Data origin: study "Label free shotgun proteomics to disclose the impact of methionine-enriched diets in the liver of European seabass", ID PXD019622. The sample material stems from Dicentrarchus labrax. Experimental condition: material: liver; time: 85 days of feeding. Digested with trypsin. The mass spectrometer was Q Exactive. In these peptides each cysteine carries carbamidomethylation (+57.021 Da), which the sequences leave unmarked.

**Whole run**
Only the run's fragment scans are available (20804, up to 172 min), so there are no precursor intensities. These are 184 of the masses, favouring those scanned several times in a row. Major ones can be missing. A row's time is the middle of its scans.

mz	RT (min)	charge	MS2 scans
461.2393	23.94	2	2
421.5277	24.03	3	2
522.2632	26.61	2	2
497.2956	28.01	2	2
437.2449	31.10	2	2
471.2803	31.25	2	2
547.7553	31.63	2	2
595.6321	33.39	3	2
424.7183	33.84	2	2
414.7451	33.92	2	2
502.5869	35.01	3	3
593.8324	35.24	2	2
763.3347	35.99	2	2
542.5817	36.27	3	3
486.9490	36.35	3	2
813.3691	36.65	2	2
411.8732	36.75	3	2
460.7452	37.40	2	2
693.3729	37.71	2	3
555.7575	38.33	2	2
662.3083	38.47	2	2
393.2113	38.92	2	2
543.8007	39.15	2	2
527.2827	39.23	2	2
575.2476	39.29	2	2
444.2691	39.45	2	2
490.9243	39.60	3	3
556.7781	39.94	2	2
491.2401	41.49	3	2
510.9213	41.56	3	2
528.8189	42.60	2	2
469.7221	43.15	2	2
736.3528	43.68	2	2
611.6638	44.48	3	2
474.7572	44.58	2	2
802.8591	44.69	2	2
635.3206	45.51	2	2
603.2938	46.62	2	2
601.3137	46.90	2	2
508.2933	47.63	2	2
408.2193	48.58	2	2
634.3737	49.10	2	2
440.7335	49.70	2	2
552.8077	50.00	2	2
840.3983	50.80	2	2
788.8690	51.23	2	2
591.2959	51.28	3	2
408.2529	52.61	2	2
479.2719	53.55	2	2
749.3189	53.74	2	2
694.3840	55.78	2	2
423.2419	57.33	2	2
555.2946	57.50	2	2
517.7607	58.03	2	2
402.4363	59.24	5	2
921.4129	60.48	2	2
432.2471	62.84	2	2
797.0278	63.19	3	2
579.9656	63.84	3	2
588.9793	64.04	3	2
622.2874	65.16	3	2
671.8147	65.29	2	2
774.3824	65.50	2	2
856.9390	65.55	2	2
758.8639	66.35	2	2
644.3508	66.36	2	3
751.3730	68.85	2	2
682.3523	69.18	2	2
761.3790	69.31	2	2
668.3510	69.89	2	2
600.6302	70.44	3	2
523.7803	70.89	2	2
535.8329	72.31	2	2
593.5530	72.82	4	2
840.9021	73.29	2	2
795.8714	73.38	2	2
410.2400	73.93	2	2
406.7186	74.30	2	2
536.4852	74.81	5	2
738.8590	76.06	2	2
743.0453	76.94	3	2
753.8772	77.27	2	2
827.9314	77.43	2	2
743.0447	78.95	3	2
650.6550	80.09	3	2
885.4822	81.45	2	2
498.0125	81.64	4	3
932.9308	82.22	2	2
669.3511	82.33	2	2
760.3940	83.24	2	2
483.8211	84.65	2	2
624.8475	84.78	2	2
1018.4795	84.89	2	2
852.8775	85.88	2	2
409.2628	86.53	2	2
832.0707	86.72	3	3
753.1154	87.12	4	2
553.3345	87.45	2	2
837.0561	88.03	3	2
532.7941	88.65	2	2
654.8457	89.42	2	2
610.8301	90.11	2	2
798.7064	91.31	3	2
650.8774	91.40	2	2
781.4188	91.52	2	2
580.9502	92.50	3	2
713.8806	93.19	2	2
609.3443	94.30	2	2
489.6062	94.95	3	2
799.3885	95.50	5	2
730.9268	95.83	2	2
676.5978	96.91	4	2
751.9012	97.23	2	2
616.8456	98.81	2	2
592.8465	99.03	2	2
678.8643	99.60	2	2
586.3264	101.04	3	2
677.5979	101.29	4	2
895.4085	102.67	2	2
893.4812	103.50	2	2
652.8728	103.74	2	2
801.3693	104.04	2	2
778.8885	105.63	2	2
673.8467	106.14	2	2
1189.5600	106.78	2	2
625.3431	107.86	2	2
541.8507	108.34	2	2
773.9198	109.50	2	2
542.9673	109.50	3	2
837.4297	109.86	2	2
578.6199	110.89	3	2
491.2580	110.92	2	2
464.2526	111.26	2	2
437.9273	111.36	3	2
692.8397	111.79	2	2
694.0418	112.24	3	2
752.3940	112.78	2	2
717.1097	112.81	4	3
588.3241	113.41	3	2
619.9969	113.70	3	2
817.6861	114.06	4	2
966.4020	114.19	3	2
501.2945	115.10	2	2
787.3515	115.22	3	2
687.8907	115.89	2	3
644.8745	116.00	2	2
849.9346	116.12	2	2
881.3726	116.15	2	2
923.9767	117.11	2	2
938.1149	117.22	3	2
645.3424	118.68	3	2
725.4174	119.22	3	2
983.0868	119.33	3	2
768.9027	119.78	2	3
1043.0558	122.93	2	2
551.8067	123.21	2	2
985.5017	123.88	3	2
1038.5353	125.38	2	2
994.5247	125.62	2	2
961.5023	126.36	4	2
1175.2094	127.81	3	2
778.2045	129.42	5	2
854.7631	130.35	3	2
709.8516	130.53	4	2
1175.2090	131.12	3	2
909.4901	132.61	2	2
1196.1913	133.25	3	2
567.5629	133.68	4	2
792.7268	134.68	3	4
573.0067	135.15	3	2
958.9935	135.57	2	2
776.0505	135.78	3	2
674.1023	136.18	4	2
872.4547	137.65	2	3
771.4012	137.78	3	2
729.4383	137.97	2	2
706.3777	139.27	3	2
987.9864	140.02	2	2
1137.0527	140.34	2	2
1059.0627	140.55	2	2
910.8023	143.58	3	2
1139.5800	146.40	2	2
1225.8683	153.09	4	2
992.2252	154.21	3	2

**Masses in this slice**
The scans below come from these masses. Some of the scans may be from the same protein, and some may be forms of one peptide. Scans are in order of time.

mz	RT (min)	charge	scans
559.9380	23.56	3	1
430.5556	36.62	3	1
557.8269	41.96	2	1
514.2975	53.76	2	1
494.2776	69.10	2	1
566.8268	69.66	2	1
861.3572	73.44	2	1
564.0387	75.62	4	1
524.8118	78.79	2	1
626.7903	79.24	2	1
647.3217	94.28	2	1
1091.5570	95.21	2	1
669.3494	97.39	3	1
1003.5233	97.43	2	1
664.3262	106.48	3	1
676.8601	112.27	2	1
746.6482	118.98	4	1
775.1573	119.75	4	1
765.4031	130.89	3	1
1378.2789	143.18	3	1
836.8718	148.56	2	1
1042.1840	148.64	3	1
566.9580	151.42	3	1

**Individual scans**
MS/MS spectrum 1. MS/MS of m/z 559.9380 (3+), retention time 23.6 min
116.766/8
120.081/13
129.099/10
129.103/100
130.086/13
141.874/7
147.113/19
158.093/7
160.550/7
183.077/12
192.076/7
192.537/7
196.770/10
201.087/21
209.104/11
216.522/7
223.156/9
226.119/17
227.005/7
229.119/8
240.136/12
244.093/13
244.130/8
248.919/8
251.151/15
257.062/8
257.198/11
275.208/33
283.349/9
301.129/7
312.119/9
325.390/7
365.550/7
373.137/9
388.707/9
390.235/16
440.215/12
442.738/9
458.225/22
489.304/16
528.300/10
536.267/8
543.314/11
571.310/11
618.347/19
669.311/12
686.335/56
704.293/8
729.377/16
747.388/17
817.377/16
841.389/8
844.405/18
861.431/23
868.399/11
Fragment ions:
y1-H2O+: 129.103
y1-NH3+: 130.086
y1+: 147.113
internal EA-H2O: 183.077
internal EA: 201.087
internal ID: 229.119
b2-H2O+: 240.136
internal NE: 244.093
internal DK: 244.130
y2-H2O+: 257.198
y2+: 275.208
internal NEE: 373.137
y3+: 390.235
b4-H2O+: 440.215
b4+: 458.225
y4+: 489.304
a5+: 543.314
b5+: 571.310
y5+: 618.347
b6-NH3+: 669.311
b6+: 686.335
y6-H2O+: 729.377
y6+: 747.388
b7+: 817.377
y7-NH3+: 844.405
y7+: 861.431
Call: KEAEIDMNEEVDKK [99%]
From: Lissencephaly-1 homolog (PAFAH1B1, A0A8C4IQD8)

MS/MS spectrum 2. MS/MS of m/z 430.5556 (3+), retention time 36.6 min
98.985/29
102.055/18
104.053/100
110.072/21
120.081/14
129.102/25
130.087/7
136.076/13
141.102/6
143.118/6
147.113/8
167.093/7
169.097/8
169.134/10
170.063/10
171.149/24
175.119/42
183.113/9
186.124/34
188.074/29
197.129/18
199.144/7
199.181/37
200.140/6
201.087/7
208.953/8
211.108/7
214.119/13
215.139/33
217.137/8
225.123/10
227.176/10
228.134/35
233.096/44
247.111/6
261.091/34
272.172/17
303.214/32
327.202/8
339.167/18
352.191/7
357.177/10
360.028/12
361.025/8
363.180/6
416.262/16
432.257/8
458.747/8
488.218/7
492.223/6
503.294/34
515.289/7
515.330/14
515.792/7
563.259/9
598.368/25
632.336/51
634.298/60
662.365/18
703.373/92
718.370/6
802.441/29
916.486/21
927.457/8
Fragment ions:
imm(E): 102.055
imm(M): 104.053
y1+: 175.119
internal NV-CO: 186.124
internal IN-CO: 200.140
internal AE: 201.087
internal NV: 214.119
internal IN: 228.134
a2+: 233.096
b2+: 261.091
y2+: 303.214
internal INV: 327.202
internal EIN-H2O: 339.167
y6++: 352.191
internal EIN: 357.177
y3+: 432.257
y8++: 458.747
b4+: 488.218
y4+: 503.294
y9++: 515.289
y9++ M+1: 515.792
y5+: 632.336
y6+: 703.373
y7+: 802.441
y8+: 916.486
Call: MEINVAEAEKR [99%]
From: PX domain-containing protein (snx4, A0A8C4EZA6)

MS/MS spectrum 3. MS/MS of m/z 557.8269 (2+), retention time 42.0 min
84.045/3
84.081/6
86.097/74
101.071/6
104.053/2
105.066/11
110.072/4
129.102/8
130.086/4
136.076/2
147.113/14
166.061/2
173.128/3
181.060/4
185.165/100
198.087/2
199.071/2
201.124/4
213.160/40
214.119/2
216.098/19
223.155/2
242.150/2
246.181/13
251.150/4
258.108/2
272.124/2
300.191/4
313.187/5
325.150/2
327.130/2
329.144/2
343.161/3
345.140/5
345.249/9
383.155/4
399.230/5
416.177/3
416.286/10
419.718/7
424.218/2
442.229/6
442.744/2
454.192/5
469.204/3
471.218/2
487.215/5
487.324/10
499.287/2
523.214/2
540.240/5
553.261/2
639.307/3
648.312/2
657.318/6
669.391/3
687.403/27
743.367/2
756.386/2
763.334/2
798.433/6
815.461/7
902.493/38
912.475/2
Fragment ions:
imm(E-H2O): 84.045
imm(K-NH3): 84.081
imm(L/I): 86.097
imm(Q): 101.071
y1-H2O+: 129.102
y1-NH3+: 130.086
y1+: 147.113
internal LS-CO: 173.128
a2+: 185.165
internal SQ-H2O: 198.087
internal LS: 201.124
b2+: 213.160
internal AAA: 214.119
internal SQ: 216.098
internal AAV: 242.150
y2+: 246.181
internal QE: 258.108
internal EAA: 272.124
b3+: 300.191
internal AAAV: 313.187
internal SQE-H2O: 327.130
internal QEA: 329.144
internal EAAA: 343.161
internal SQE: 345.140
y3+: 345.249
y8-H2O++: 399.230
internal SQEA: 416.177
y4+: 416.286
y9-H2O++: 442.744
y5+: 487.324
y10-H2O++: 499.287
y7-H2O+: 669.391
y7+: 687.403
y8-NH3+: 798.433
y8+: 815.461
y9+: 902.493
Call: VLSQEAAAVVK [99%]
From: Adenylosuccinate lyase (adsl, A0A8P4KE20)

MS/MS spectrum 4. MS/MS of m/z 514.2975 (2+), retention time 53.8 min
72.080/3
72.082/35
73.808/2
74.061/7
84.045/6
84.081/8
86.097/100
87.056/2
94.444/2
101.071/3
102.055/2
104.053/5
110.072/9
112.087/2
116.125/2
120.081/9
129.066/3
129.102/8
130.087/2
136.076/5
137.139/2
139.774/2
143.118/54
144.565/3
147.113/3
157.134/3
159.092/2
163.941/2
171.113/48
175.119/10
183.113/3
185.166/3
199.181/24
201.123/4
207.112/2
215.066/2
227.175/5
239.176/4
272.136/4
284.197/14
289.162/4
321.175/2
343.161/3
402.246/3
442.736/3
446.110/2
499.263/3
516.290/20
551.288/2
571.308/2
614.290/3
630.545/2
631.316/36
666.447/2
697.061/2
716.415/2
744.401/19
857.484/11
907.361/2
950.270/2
Fragment ions:
imm(V): 72.082
imm(L/I): 86.097
imm(N): 87.056
imm(R-NH3): 112.087
a2+: 143.118
b2+: 171.113
y1+: 175.119
internal LI-CO: 199.181
internal LI: 227.175
y2-NH3+: 272.136
b3+: 284.197
y2+: 289.162
internal IDN: 343.161
y3+: 402.246
y4-NH3+: 499.263
y4+: 516.290
y5-NH3+: 614.290
y5+: 631.316
y6+: 744.401
y7+: 857.484
Call: AVLIDNINR [99%]
From: Eukaryotic translation initiation factor 2 subunit 1 (eif2s1b, A0A8C4IF41)

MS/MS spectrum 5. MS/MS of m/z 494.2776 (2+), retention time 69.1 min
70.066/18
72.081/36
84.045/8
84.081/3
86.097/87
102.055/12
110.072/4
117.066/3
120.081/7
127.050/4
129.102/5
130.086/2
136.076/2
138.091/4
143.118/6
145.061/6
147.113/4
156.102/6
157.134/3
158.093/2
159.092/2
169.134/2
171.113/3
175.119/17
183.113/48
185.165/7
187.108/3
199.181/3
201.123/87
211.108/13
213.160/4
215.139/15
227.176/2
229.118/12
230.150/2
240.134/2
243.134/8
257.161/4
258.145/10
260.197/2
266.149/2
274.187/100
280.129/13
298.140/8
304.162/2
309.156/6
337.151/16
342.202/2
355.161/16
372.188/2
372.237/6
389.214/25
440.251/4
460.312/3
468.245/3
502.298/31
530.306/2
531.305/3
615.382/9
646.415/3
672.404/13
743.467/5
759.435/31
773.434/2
Fragment ions:
imm(V): 72.081
imm(E-H2O): 84.045
imm(L/I): 86.097
a1+: 102.055
internal SG-CO: 117.066
internal SG-H2O: 127.050
internal GL-CO: 143.118
internal SG: 145.061
y1-NH3+: 158.093
internal GL: 171.113
y1+: 175.119
internal VS: 187.108
internal LL-CO: 199.181
a2+: 201.123
b2-H2O+: 211.108
internal LL: 227.176
b2+: 229.118
internal SGL-H2O: 240.134
y2-NH3+: 257.161
internal SGL: 258.145
y2+: 274.187
b3-H2O+: 298.140
internal LLD: 342.202
b4-H2O+: 355.161
y3-NH3+: 372.188
y3+: 389.214
b5-H2O+: 468.245
y4+: 502.298
y5+: 615.382
y6+: 672.404
y7+: 759.435
Call: EVSGLLDVR [99%]
From: Tumor necrosis factor ligand superfamily member 10 (A0A8C4H9Z6)

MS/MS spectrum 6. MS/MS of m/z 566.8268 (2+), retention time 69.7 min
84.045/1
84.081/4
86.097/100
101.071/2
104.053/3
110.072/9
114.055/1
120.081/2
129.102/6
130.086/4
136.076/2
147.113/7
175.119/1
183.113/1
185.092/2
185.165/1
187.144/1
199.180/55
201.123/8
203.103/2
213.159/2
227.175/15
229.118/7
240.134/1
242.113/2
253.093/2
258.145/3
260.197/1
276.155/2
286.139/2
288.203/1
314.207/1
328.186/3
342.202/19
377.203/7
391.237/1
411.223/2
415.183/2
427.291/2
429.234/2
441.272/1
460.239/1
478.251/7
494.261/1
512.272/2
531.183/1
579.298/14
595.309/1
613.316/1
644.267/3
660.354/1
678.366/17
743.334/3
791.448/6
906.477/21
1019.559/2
Fragment ions:
imm(E-H2O): 84.045
imm(K-NH3): 84.081
imm(L/I): 86.097
y1-H2O+: 129.102
y1-NH3+: 130.086
y1+: 147.113
internal VT-H2O: 183.113
internal TT-H2O: 185.092
internal IV-CO: 185.165
a2+: 199.180
internal VT: 201.123
internal TT: 203.103
internal IV: 213.159
b2+: 227.175
internal LD: 229.118
y2-H2O+: 258.145
y2+: 276.155
a3+: 314.207
internal DIV: 328.186
b3+: 342.202
y3+: 377.203
internal DIVT: 429.234
internal LDIV: 441.272
y4-H2O+: 460.239
y4+: 478.251
y5+: 579.298
y6-H2O+: 660.354
y6+: 678.366
y7+: 791.448
y8+: 906.477
y9+: 1019.559
Call: LLDIVTTTEK [99%]
From: Beta-hexosaminidase (hexb, A0A8C4NR05)

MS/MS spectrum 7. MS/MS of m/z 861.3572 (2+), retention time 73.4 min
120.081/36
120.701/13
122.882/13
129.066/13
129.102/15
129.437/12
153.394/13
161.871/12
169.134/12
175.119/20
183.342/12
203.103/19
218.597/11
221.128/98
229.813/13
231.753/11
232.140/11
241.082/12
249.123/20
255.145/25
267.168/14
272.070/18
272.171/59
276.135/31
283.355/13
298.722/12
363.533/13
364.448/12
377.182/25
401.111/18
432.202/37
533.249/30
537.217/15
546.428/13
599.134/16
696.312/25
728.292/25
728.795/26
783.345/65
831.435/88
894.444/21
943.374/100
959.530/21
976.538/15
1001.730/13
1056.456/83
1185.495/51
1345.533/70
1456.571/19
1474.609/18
Fragment ions:
imm(F): 120.081
y1+: 175.119
a2+: 221.128
b2+: 249.123
y2-NH3+: 255.145
y2+: 272.171
internal FQ: 276.135
b3+: 377.182
y3+: 432.202
y4+: 533.249
b4+: 537.217
y5+: 696.312
y11-H2O++: 728.292
y11-H2O++ M+1: 728.795
y6+: 783.345
y7+: 943.374
y8+: 1056.456
y9+: 1185.495
y10+: 1345.533
y11-NH3+: 1456.571
Call: TFQCELCSYTCPR [99%]
From: Transcriptional repressor CTCF (A0A8C4F3L4)

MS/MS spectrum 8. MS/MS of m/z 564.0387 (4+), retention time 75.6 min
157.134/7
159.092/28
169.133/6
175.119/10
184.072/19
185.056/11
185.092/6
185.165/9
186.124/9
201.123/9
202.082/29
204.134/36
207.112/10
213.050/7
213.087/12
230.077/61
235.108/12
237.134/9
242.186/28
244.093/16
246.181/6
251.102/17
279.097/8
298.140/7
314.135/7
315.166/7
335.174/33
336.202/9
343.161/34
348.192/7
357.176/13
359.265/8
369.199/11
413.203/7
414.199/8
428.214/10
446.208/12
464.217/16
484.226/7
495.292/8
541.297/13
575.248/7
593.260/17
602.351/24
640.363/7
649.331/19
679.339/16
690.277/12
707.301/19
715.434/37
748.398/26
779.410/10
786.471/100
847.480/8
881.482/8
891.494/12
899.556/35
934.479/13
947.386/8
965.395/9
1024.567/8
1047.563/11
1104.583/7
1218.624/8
Fragment ions:
imm(W): 159.092
internal GGS-H2O: 184.072
y2-H2O+: 186.124
internal GGS: 202.082
y2+: 204.134
b2+: 242.186
internal PDT: 314.135
y3+: 335.174
internal VVH: 336.202
internal PDTV: 413.203
y4-H2O+: 446.208
y4+: 464.217
b9++: 495.292
y5-H2O+: 575.248
y5+: 593.260
internal PDTVVH: 649.331
y6-NH3+: 690.277
y6+: 707.301
y10-H2O+: 947.386
y10+: 965.395
Call: LKPDTVVHVWIGGGSNEEMGK [90%]
From: Beta-hexosaminidase (hexb, A0A8C4NR05)

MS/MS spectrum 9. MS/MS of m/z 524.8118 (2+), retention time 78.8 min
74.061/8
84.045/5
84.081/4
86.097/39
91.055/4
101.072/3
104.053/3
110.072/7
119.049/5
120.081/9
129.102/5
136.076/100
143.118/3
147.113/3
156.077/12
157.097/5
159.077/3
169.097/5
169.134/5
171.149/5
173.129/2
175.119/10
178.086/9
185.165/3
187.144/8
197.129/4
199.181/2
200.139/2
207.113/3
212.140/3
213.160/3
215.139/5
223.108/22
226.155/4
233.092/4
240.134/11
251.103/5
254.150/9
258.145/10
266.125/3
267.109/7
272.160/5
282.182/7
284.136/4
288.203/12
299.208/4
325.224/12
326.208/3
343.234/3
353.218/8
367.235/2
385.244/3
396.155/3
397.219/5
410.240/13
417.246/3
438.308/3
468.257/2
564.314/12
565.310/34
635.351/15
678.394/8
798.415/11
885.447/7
Fragment ions: no assignments
Call: not identified
Several fragments fit a peptide of similar m/z: YSYAFELR (2+, m/z 524.76): y1+ 175.119, b2+ 251.103, y2+ 288.203, y3+ 417.246, y4+ 564.314, y5+ 635.351, y6+ 798.415, y7+ 885.447

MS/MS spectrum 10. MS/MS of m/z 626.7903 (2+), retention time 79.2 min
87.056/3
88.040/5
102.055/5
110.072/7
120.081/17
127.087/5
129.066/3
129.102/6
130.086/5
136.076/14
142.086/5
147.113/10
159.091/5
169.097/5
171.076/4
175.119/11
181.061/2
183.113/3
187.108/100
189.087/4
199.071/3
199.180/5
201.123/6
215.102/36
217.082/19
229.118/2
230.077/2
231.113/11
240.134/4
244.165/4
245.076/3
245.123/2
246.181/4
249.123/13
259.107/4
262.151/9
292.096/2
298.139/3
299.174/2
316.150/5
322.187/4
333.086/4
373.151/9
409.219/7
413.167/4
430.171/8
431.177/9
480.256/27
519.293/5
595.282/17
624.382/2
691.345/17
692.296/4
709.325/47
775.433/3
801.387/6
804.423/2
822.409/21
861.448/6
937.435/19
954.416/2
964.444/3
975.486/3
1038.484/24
Fragment ions:
imm(N): 87.056
a1+: 88.040
imm(F): 120.081
y1+: 175.119
internal VT-H2O: 183.113
a2+: 187.108
internal TD-CO: 189.087
internal TD-H2O: 199.071
internal VT: 201.123
b2+: 215.102
internal TD: 217.082
internal DI: 229.118
internal ND: 230.077
y2-NH3+: 245.123
y2+: 262.151
b3-H2O+: 298.139
b3+: 316.150
y3+: 409.219
b4-H2O+: 413.167
b4+: 431.177
y4+: 480.256
y5+: 595.282
y6-NH3+: 692.296
y6+: 709.325
y7+: 822.409
y8+: 937.435
y9+: 1038.484
Call: DVTDINDAFSR [90%]
From: Beta-hexosaminidase (hexb, A0A8C4NR05)
Probable second peptide in the scan: EFNGLGDCLVK (2+, m/z 626.31): y1+ 147.113, y2+ 246.181, y4+ 519.293, y6+ 691.345, y7+ 804.423, y8+ 861.448, y9+ 975.486

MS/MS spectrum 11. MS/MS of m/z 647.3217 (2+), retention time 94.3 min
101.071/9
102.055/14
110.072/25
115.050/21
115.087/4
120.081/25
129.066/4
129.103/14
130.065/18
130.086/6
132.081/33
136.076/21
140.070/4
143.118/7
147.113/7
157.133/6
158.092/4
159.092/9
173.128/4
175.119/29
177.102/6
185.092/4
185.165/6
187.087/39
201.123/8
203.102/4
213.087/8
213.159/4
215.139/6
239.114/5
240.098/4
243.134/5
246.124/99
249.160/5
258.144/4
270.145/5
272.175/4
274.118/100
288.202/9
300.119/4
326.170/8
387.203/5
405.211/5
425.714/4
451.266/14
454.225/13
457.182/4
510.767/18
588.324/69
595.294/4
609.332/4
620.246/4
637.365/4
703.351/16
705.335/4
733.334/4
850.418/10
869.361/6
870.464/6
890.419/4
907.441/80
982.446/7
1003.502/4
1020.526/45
Fragment ions:
imm(H): 110.072
imm(F): 120.081
imm(Y): 136.076
y1-NH3+: 158.092
imm(W): 159.092
y1+: 175.119
a2+: 246.124
b2+: 274.118
y2+: 288.202
b3+: 387.203
y6++: 425.714
y3+: 451.266
y7++: 454.225
internal GFDH: 457.182
y8++: 510.767
y4+: 588.324
y9-NH3++: 595.294
y5+: 703.351
y6+: 850.418
y7-NH3+: 890.419
y7+: 907.441
y8-NH3+: 1003.502
y8+: 1020.526
Call: SWLGFDHYIR [99%]
From: Tumor necrosis factor ligand superfamily member 10 (A0A8C4H9Z6)

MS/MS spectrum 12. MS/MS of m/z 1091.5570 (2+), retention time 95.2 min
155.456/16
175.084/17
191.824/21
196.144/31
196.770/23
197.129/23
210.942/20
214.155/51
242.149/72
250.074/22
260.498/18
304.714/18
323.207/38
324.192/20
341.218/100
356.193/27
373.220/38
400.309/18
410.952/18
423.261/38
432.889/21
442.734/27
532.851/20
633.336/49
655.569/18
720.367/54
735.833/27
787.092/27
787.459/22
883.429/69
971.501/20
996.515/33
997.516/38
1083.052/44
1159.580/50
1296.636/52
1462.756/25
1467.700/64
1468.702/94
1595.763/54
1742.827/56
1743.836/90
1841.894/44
Fragment ions:
a2+: 214.155
b2+: 242.149
b3-H2O+: 323.207
b3-NH3+: 324.192
b3+: 341.218
y3-NH3+: 356.193
y3+: 373.220
b4-NH3+: 423.261
y5+: 633.336
y6+: 720.367
y7+: 883.429
y8+: 996.515
y8+ M+1: 997.516
precursor-NH3++: 1083.052
y9+: 1159.580
y10+: 1296.636
b12+: 1462.756
y12+: 1467.700
y12+ M+1: 1468.702
y13+: 1595.763
y14+: 1742.827
y14+ M+1: 1743.836
y15+: 1841.894
Call: QLVVFQGNHYLYSPYPTR [99%]
From: Dolichyl-diphosphooligosaccharide--protein glycosyltransferase subunit 1 (rpn1, A0A8C4HS16)

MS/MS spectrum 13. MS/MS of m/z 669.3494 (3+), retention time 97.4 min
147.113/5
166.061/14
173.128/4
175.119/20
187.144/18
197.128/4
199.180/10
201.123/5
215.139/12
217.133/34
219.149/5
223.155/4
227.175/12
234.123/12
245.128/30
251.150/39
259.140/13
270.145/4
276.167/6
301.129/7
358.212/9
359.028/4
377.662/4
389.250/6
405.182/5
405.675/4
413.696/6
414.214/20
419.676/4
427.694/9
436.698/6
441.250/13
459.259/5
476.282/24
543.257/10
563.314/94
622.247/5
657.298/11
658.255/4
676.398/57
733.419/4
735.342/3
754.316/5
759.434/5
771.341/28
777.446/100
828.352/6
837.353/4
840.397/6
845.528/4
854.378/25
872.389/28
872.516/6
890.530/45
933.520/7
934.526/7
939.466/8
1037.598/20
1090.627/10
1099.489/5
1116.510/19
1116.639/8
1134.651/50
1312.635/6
Fragment ions:
internal IS-CO: 173.128
y1+: 175.119
internal LT-CO: 187.144
internal LT-H2O: 197.128
internal IS: 201.123
internal LT: 215.139
internal PF-CO: 217.133
a2+: 223.155
internal PF: 245.128
b2+: 251.150
y2-NH3+: 259.140
y2+: 276.167
internal HY: 301.129
internal PFL: 358.212
b6-NH3++: 377.662
y3+: 389.250
b3+: 414.214
b7-H2O++: 427.694
b7++: 436.698
y4-NH3+: 459.259
y4+: 476.282
b4+: 543.257
y5+: 563.314
b5+: 657.298
y6+: 676.398
b6-NH3+: 754.316
y7-H2O+: 759.434
b6+: 771.341
y7+: 777.446
b7-H2O+: 854.378
b7+: 872.389
y8-H2O+: 872.516
y8+: 890.530
y9+: 1037.598
b9-NH3+: 1099.489
b9+: 1116.510
y10-H2O+: 1116.639
y10+: 1134.651
b11-H2O+: 1312.635
Call: IHYENNTPFLTISSITR [99%]
From: Dolichyl-diphosphooligosaccharide--protein glycosyltransferase subunit 1 (rpn1, A0A8C4HS16)

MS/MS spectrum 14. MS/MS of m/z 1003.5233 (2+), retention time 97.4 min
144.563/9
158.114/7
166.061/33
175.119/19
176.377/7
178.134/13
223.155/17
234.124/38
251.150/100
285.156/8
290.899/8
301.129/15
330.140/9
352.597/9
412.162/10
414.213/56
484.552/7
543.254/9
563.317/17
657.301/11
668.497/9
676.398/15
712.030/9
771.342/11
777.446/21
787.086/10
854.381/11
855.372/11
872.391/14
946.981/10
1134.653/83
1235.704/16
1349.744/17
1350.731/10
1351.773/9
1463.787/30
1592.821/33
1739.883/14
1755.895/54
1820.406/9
The same neutral mass as scan 13, in a different charge state and at about the same time. Recurring here: that scan's b5+, b6+, b7+, y1+, y5+, y6+, y7+ and y10+.
Fragment ions:
y1+: 175.119
a2+: 223.155
b2+: 251.150
internal HY: 301.129
internal NNT: 330.140
b3+: 414.213
b4+: 543.254
y5+: 563.317
b5+: 657.301
y6+: 676.398
b6+: 771.342
y7+: 777.446
b7-H2O+: 854.381
b7-NH3+: 855.372
b7+: 872.391
y16++: 946.981
y10+: 1134.653
y11+: 1235.704
y12+: 1349.744
y13+: 1463.787
y14+: 1592.821
y15+: 1755.895
Call: IHYENNTPFLTISSITR [99%]
From: Dolichyl-diphosphooligosaccharide--protein glycosyltransferase subunit 1 (rpn1, A0A8C4HS16)

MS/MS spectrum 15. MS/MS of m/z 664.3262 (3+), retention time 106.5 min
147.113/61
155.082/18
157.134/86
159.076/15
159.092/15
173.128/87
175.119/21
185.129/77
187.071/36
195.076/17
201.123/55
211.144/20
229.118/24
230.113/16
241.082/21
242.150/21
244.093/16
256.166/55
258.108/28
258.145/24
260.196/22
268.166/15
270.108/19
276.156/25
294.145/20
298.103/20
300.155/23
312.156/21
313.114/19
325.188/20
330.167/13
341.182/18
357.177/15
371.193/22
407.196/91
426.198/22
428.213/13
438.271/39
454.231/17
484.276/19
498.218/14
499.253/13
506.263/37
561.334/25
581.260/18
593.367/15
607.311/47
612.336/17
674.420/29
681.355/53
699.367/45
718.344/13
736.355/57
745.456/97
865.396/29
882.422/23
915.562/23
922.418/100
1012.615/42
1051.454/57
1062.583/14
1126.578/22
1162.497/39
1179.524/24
Fragment ions:
y1+: 147.113
a2+: 157.134
internal EG-CO: 159.076
internal SI-CO: 173.128
b2+: 185.129
internal EG: 187.071
internal SI: 201.123
internal LD: 229.118
internal QE-CO: 230.113
internal IQ: 242.150
internal DQ: 244.093
b3+: 256.166
internal QE: 258.108
y2-H2O+: 258.145
y2+: 276.156
internal ALD: 300.155
internal ETV-H2O: 312.156
internal ETV: 330.167
internal LDQ: 357.177
internal IQE: 371.193
y3+: 407.196
internal ALDQ: 428.213
b5+: 484.276
y4+: 506.263
y10-H2O++: 581.260
y5+: 607.311
b6+: 612.336
b7-H2O+: 681.355
b7+: 699.367
y6-H2O+: 718.344
y6+: 736.355
y7+: 865.396
y8+: 922.418
y9+: 1051.454
b11+: 1126.578
y10-NH3+: 1162.497
y10+: 1179.524
Call: LAALDQSIQEGEETVMEK [99%]
From: PX domain-containing protein (snx4, A0A8C4EZA6)

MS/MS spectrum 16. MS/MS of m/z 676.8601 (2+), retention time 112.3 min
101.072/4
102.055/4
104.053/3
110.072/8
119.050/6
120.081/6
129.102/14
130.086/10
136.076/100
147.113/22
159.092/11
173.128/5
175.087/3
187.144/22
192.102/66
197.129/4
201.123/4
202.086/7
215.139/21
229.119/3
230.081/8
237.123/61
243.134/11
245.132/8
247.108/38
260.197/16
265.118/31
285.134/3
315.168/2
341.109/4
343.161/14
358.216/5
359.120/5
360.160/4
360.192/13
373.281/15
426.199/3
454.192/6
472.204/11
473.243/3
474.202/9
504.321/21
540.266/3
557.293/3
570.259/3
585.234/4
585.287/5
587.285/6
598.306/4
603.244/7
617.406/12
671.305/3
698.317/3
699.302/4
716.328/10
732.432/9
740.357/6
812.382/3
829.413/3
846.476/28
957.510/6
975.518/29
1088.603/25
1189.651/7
Fragment ions:
imm(E): 102.055
imm(M): 104.053
y1-H2O+: 129.102
y1-NH3+: 130.086
imm(Y): 136.076
y1+: 147.113
internal TL-CO: 187.144
internal TL-H2O: 197.129
internal DI-CO: 201.123
internal TL: 215.139
internal DI: 229.119
a2+: 237.123
internal LE: 243.134
internal IM: 245.132
b2-H2O+: 247.108
y2+: 260.197
b2+: 265.118
internal END-H2O: 341.109
internal NDI: 343.161
internal IML: 358.216
internal END: 359.120
internal DIM: 360.160
b3-H2O+: 360.192
y3+: 373.281
internal LEND: 472.204
internal DIML: 473.243
internal NDIM: 474.202
y4+: 504.321
y5+: 617.406
y6+: 732.432
y7+: 846.476
y8-H2O+: 957.510
y8+: 975.518
y9+: 1088.603
y10+: 1189.651
Call: YTLENDIMLLK [99%]
From: a variant or close relative of trypsin (A0A8P4K5A2)

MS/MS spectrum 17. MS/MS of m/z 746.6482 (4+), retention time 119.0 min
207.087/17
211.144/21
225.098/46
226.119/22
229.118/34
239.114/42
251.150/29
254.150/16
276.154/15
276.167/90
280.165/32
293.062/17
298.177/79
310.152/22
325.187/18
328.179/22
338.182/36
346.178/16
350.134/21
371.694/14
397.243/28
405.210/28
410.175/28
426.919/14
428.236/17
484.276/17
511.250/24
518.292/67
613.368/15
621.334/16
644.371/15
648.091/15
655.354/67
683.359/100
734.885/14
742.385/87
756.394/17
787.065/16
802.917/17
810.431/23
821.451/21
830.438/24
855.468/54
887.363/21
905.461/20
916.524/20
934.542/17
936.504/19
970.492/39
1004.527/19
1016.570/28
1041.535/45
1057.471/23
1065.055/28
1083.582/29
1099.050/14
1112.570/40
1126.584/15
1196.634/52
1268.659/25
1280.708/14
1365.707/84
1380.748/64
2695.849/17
Fragment ions:
internal SH-H2O: 207.087
internal PL: 211.144
internal SH: 225.098
internal DI: 229.118
internal HT: 239.114
internal HL: 251.150
internal PGV: 254.150
y2+: 276.167
b3-H2O+: 280.165
b3+: 298.177
internal AHT: 310.152
internal PGVA: 325.187
y5++: 328.179
internal SHL: 338.182
y6++: 371.694
b4+: 397.243
y3+: 405.210
y7++: 428.236
b5+: 484.276
internal PGVAAD: 511.250
y4+: 518.292
b6+: 621.334
y5+: 655.354
y13++: 683.359
y6+: 742.385
b8+: 821.451
y7+: 855.468
b9-H2O+: 916.524
b9+: 934.542
b18++: 936.504
y8+: 970.492
y9+: 1041.535
b21++: 1065.055
y10+: 1112.570
b11+: 1196.634
y12+: 1268.659
y13+: 1365.707
b13+: 1380.748
Call: SPLVSHLSLFDIAHTPGVAADLSHIETR [99%]
From: Malate dehydrogenase (A0A8C4I617)

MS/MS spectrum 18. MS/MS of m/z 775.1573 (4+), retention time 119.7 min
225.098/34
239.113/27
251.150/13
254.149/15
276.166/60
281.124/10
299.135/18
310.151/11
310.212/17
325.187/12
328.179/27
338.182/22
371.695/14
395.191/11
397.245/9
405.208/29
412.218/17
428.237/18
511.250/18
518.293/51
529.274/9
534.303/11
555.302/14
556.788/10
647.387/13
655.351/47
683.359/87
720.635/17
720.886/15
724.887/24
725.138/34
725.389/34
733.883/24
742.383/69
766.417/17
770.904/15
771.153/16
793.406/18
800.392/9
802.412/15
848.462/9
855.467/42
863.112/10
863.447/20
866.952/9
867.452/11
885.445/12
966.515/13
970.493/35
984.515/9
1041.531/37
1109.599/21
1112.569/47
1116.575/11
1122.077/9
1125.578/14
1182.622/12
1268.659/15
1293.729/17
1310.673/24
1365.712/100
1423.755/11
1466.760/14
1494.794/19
Compared with scan 17, this peptide measures about 114.04 Da heavier. Shared peaks include that scan's y7+, y7++, y8+, y9+, y10+, y12+, y13+ and y13++. Moved by the same mass, divided by the ion's charge: that scan's b3+ to 412.218 (b4+ here), b11+ to 1310.673 (b12+ here), b13+ to 1494.794 (b14+ here), b21++ to 1122.077 (b22++ here).
Fragment ions:
internal SH: 225.098
internal HT: 239.113
internal HL: 251.150
internal PGV: 254.149
y2+: 276.166
b3-H2O+: 281.124
b3+: 299.135
internal AHT: 310.151
internal PLV: 310.212
internal PGVA: 325.187
y5++: 328.179
internal SHL: 338.182
y6++: 371.695
b4-NH3+: 395.191
internal SPLV: 397.245
y3+: 405.208
b4+: 412.218
y7++: 428.237
internal PGVAAD: 511.250
y4+: 518.293
internal PLVSH: 534.303
y10++: 556.788
internal PLVSHL: 647.387
y5+: 655.351
y13++: 683.359
y27++++: 724.887
y27++++ M+1: 725.138
y27++++ M+2: 725.389
y14++: 733.883
y6+: 742.383
precursor-NH3++++: 770.904
precursor-NH3++++ M+1: 771.153
y15-H2O++: 793.406
y15++: 802.412
b8+: 848.462
y7+: 855.467
y24+++: 863.112
y24+++ M+1: 863.447
b16++: 866.952
b16++ M+1: 867.452
y8+: 970.493
b19-H2O++: 984.515
y9+: 1041.531
y10+: 1112.569
y21-H2O++: 1116.575
b22++: 1122.077
y21++: 1125.578
y12+: 1268.659
b12+: 1310.673
y13+: 1365.712
b13+: 1423.755
y14+: 1466.760
b14+: 1494.794
Call: NSPLVSHLSLFDIAHTPGVAADLSHIETR [99%]
From: Malate dehydrogenase (A0A8C4I617)

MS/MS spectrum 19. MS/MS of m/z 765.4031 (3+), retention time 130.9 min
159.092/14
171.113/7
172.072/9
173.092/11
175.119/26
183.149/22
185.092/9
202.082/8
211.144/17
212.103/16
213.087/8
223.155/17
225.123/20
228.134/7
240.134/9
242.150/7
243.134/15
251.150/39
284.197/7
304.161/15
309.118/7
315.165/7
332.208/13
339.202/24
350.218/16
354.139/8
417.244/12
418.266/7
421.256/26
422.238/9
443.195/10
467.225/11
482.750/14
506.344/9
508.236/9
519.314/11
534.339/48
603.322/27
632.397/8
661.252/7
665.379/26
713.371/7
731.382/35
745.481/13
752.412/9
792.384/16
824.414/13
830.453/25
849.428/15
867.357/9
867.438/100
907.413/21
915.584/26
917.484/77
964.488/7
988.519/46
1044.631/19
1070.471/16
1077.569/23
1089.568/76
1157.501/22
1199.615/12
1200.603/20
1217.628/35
Fragment ions:
imm(W): 159.092
internal VA: 171.113
internal TA: 173.092
y1+: 175.119
internal PL-CO: 183.149
internal DP-CO: 185.092
internal PL: 211.144
internal DP: 213.087
a2+: 223.155
internal LE-H2O: 225.123
internal VQ: 228.134
internal LQ: 242.150
internal LE: 243.134
b2+: 251.150
internal LVA: 284.197
y2+: 304.161
internal SVQ: 315.165
b3-H2O+: 332.208
internal PLQ: 339.202
b3+: 350.218
y3+: 417.244
b4+: 421.256
b9++: 482.750
a5+: 506.344
b5+: 534.339
y4+: 603.322
b6+: 665.379
y5-H2O+: 713.371
y5+: 731.382
b7+: 752.412
y6+: 830.453
b8-H2O+: 849.428
b8+: 867.438
y7+: 917.484
b9+: 964.488
y8+: 988.519
b10+: 1077.569
y9+: 1089.568
y10-H2O+: 1199.615
y10-NH3+: 1200.603
y10+: 1217.628
Call: HLVALMSDPLQTASVQWLER [99%]
From: Adenylosuccinate lyase (adsl, A0A8P4KE20)

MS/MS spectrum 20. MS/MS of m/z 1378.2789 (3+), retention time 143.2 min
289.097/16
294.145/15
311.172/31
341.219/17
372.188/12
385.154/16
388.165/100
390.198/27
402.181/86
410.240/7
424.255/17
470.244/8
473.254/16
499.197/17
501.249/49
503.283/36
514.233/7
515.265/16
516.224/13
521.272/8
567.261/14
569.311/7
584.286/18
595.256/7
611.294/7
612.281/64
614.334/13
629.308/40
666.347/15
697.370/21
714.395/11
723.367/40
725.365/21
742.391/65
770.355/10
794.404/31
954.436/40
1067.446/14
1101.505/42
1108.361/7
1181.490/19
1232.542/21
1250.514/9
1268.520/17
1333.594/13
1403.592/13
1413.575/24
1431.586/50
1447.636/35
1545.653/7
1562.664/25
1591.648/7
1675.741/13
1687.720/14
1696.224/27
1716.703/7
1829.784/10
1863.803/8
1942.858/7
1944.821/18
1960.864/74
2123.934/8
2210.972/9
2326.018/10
Fragment ions:
internal QC: 289.097
internal LNI: 341.219
y4-H2O+: 372.188
b3-NH3+: 385.154
internal CLN: 388.165
y4+: 390.198
b3+: 402.181
internal CLNI: 501.249
y5+: 503.283
internal PGMID: 514.233
b4+: 515.265
internal QCLN: 516.224
b5-H2O+: 611.294
b5-NH3+: 612.281
b5+: 629.308
y6+: 666.347
a6+: 714.395
y7+: 723.367
b6-NH3+: 725.365
b6+: 742.391
y8+: 794.404
y9+: 954.436
y10+: 1101.505
y11+: 1232.542
y12+: 1333.594
y13+: 1447.636
y14+: 1562.664
y15+: 1675.741
y30-NH3++: 1687.720
y30++: 1696.224
y17+: 1863.803
y18-H2O+: 1942.858
y18+: 1960.864
y19+: 2123.934
y20+: 2210.972
Call: LQCLNIPILSDEDCHNSYPGMIDNTMFCAGYLEGGK [99%]
From: a variant or close relative of trypsin (A0A8P4K5A2)

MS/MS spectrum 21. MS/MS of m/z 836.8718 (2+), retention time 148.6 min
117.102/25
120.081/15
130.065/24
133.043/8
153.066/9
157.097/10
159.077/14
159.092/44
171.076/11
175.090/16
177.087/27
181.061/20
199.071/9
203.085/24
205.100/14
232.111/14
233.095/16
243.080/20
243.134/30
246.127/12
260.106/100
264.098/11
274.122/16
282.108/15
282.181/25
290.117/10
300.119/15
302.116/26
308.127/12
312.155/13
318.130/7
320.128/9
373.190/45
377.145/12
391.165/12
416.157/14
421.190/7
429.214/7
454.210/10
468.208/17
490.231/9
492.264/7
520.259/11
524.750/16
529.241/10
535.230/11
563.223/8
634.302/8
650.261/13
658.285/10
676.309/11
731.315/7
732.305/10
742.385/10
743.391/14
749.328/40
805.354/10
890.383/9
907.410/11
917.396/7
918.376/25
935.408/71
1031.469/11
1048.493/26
Fragment ions:
imm(F): 120.081
imm(C(cam)): 133.043
y2-H2O+: 159.077
imm(W): 159.092
internal MA-CO: 175.090
y2+: 177.087
internal MA: 203.085
internal TM-CO: 205.100
a2+: 232.111
internal TM: 233.095
internal LE: 243.134
internal CI-CO: 246.127
b2+: 260.106
internal CI: 274.122
y3-H2O+: 290.117
internal EST-H2O: 300.119
internal DW: 302.116
y3+: 308.127
internal EST: 318.130
internal STM: 320.128
b3+: 373.190
internal FND: 377.145
y4-H2O+: 391.165
internal NDW: 416.157
internal CIF: 421.190
internal WLE: 429.214
internal IFND: 490.231
a4+: 492.264
b4+: 520.259
internal NDWL: 529.241
internal CIFN: 535.230
internal FNDW: 563.223
b5+: 634.302
b6-H2O+: 731.315
b6-NH3+: 732.305
b6+: 749.328
a7+: 907.410
b7-H2O+: 917.396
b7-NH3+: 918.376
b7+: 935.408
b8-NH3+: 1031.469
b8+: 1048.493
Call: VCIFNDWLESTMAS [99%]
From: trypsin (A0A8P4K5A2)

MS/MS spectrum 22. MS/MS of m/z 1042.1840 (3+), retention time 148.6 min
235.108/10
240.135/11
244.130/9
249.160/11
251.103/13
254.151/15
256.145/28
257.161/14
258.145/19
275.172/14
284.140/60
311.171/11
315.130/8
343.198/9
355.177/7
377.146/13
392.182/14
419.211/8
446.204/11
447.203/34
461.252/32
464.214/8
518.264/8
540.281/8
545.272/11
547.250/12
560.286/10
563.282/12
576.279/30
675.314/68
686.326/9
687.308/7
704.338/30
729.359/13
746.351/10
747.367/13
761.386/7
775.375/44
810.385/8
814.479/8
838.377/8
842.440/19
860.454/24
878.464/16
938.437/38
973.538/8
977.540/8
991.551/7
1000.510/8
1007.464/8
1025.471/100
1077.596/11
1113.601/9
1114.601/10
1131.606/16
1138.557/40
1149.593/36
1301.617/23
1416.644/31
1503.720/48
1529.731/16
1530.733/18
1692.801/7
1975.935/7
Fragment ions:
internal YA: 235.108
internal TAA: 244.130
internal SY: 251.103
b3-H2O+: 254.151
internal PW-CO: 256.145
y2-H2O+: 257.161
y2-NH3+: 258.145
y2+: 275.172
internal PW: 284.140
internal AQD: 315.130
b4+: 343.198
internal APW: 355.177
internal YLD: 392.182
internal PWY: 447.203
y3+: 461.252
b6-H2O+: 545.272
internal PWYL: 560.286
b6+: 563.282
y4+: 576.279
internal PWYLD: 675.314
y5-H2O+: 686.326
y5-NH3+: 687.308
y5+: 704.338
b8-H2O+: 747.367
y6+: 775.375
internal PWYLDY: 838.377
b9-H2O+: 860.454
b9+: 878.464
y7+: 938.437
b10-H2O+: 973.538
b10+: 991.551
y8-H2O+: 1007.464
y8+: 1025.471
b12-H2O+: 1131.606
y9+: 1138.557
y10+: 1301.617
y11+: 1416.644
y12+: 1529.731
y12+ M+1: 1530.733
y13+: 1692.801
y15+: 1975.935
Call: VTAAGYTTILSAPWYLDYISYAQDWQK [99%]
From: Beta-hexosaminidase (hexb, A0A8C4NR05)

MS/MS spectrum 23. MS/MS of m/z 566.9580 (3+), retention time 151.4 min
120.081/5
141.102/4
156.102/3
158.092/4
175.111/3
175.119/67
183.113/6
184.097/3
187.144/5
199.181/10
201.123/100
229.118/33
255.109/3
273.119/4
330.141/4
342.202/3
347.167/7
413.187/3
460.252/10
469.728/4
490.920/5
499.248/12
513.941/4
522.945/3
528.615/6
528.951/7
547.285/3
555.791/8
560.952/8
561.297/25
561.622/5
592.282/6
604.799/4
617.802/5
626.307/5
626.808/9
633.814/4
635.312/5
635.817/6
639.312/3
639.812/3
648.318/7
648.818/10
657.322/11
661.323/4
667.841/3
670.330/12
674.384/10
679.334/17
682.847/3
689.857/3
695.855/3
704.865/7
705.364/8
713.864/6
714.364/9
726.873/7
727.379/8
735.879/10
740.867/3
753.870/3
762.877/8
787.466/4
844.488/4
Fragment ions: no assignments
Call: unidentified

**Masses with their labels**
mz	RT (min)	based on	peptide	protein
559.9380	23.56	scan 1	KEAEIDMNEEVDKK	PAFAH1B1
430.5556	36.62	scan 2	MEINVAEAEKR	snx4
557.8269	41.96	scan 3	VLSQEAAAVVK	adsl
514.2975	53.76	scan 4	AVLIDNINR	eif2s1b
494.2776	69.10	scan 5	EVSGLLDVR	Tumor necrosis factor ligand superfamily member 10 (A0A8C4H9Z6)
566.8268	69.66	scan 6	LLDIVTTTEK	hexb
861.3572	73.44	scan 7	TFQCELCSYTCPR	Transcriptional repressor CTCF (A0A8C4F3L4)
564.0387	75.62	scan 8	LKPDTVVHVWIGGGSNEEMGK	hexb
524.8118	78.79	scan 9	unknown	-
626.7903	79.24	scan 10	DVTDINDAFSR	hexb
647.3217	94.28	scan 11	SWLGFDHYIR	Tumor necrosis factor ligand superfamily member 10 (A0A8C4H9Z6)
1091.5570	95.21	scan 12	QLVVFQGNHYLYSPYPTR	rpn1
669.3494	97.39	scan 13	IHYENNTPFLTISSITR	rpn1
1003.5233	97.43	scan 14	IHYENNTPFLTISSITR	rpn1
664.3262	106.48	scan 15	LAALDQSIQEGEETVMEK	snx4
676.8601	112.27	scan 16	YTLENDIMLLK	a variant or close relative of trypsin (A0A8P4K5A2)
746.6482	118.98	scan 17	SPLVSHLSLFDIAHTPGVAADLSHIETR	Malate dehydrogenase (A0A8C4I617)
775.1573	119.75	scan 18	NSPLVSHLSLFDIAHTPGVAADLSHIETR	Malate dehydrogenase (A0A8C4I617)
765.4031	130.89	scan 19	HLVALMSDPLQTASVQWLER	adsl
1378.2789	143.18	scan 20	LQCLNIPILSDEDCHNSYPGMIDNTMFCAGYLEGGK	a variant or close relative of trypsin (A0A8P4K5A2)
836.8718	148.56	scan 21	VCIFNDWLESTMAS	trypsin (A0A8P4K5A2)
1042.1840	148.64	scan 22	VTAAGYTTILSAPWYLDYISYAQDWQK	hexb
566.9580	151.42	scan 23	unknown	-

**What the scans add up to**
- Scans 2 and 15: 2 peptides of PX domain-containing protein (snx4, A0A8C4EZA6). These scans cover residues 43-53 and 362-379 of its 438 residues.
- Scans 3 and 19: 2 peptides of Adenylosuccinate lyase (adsl, A0A8P4KE20). These scans cover residues 335-354 and 430-440 of its 509 residues.
- Scans 5 and 11: 2 peptides of Tumor necrosis factor ligand superfamily member 10 (A0A8C4H9Z6). These scans cover residues 50-59 and 321-329 of its 738 residues.
- Scans 6, 8, 10 and 22: 4 peptides of Beta-hexosaminidase (hexb, A0A8C4NR05). These scans cover residues 391-400, 415-462 and 518-528 of its 558 residues.
- Scans 12, 13 and 14: 2 peptides of Dolichyl-diphosphooligosaccharide--protein glycosyltransferase subunit 1 (rpn1, A0A8C4HS16). These scans cover residues 149-166 and 213-229 of its 604 residues.
- Scans 16, 20 and 21: 3 peptides of trypsin (A0A8P4K5A2) or of its close relatives.
- Scans 17 and 18: 2 peptides of Malate dehydrogenase (A0A8C4I617). These scans cover residues 45-73 of its 192 residues.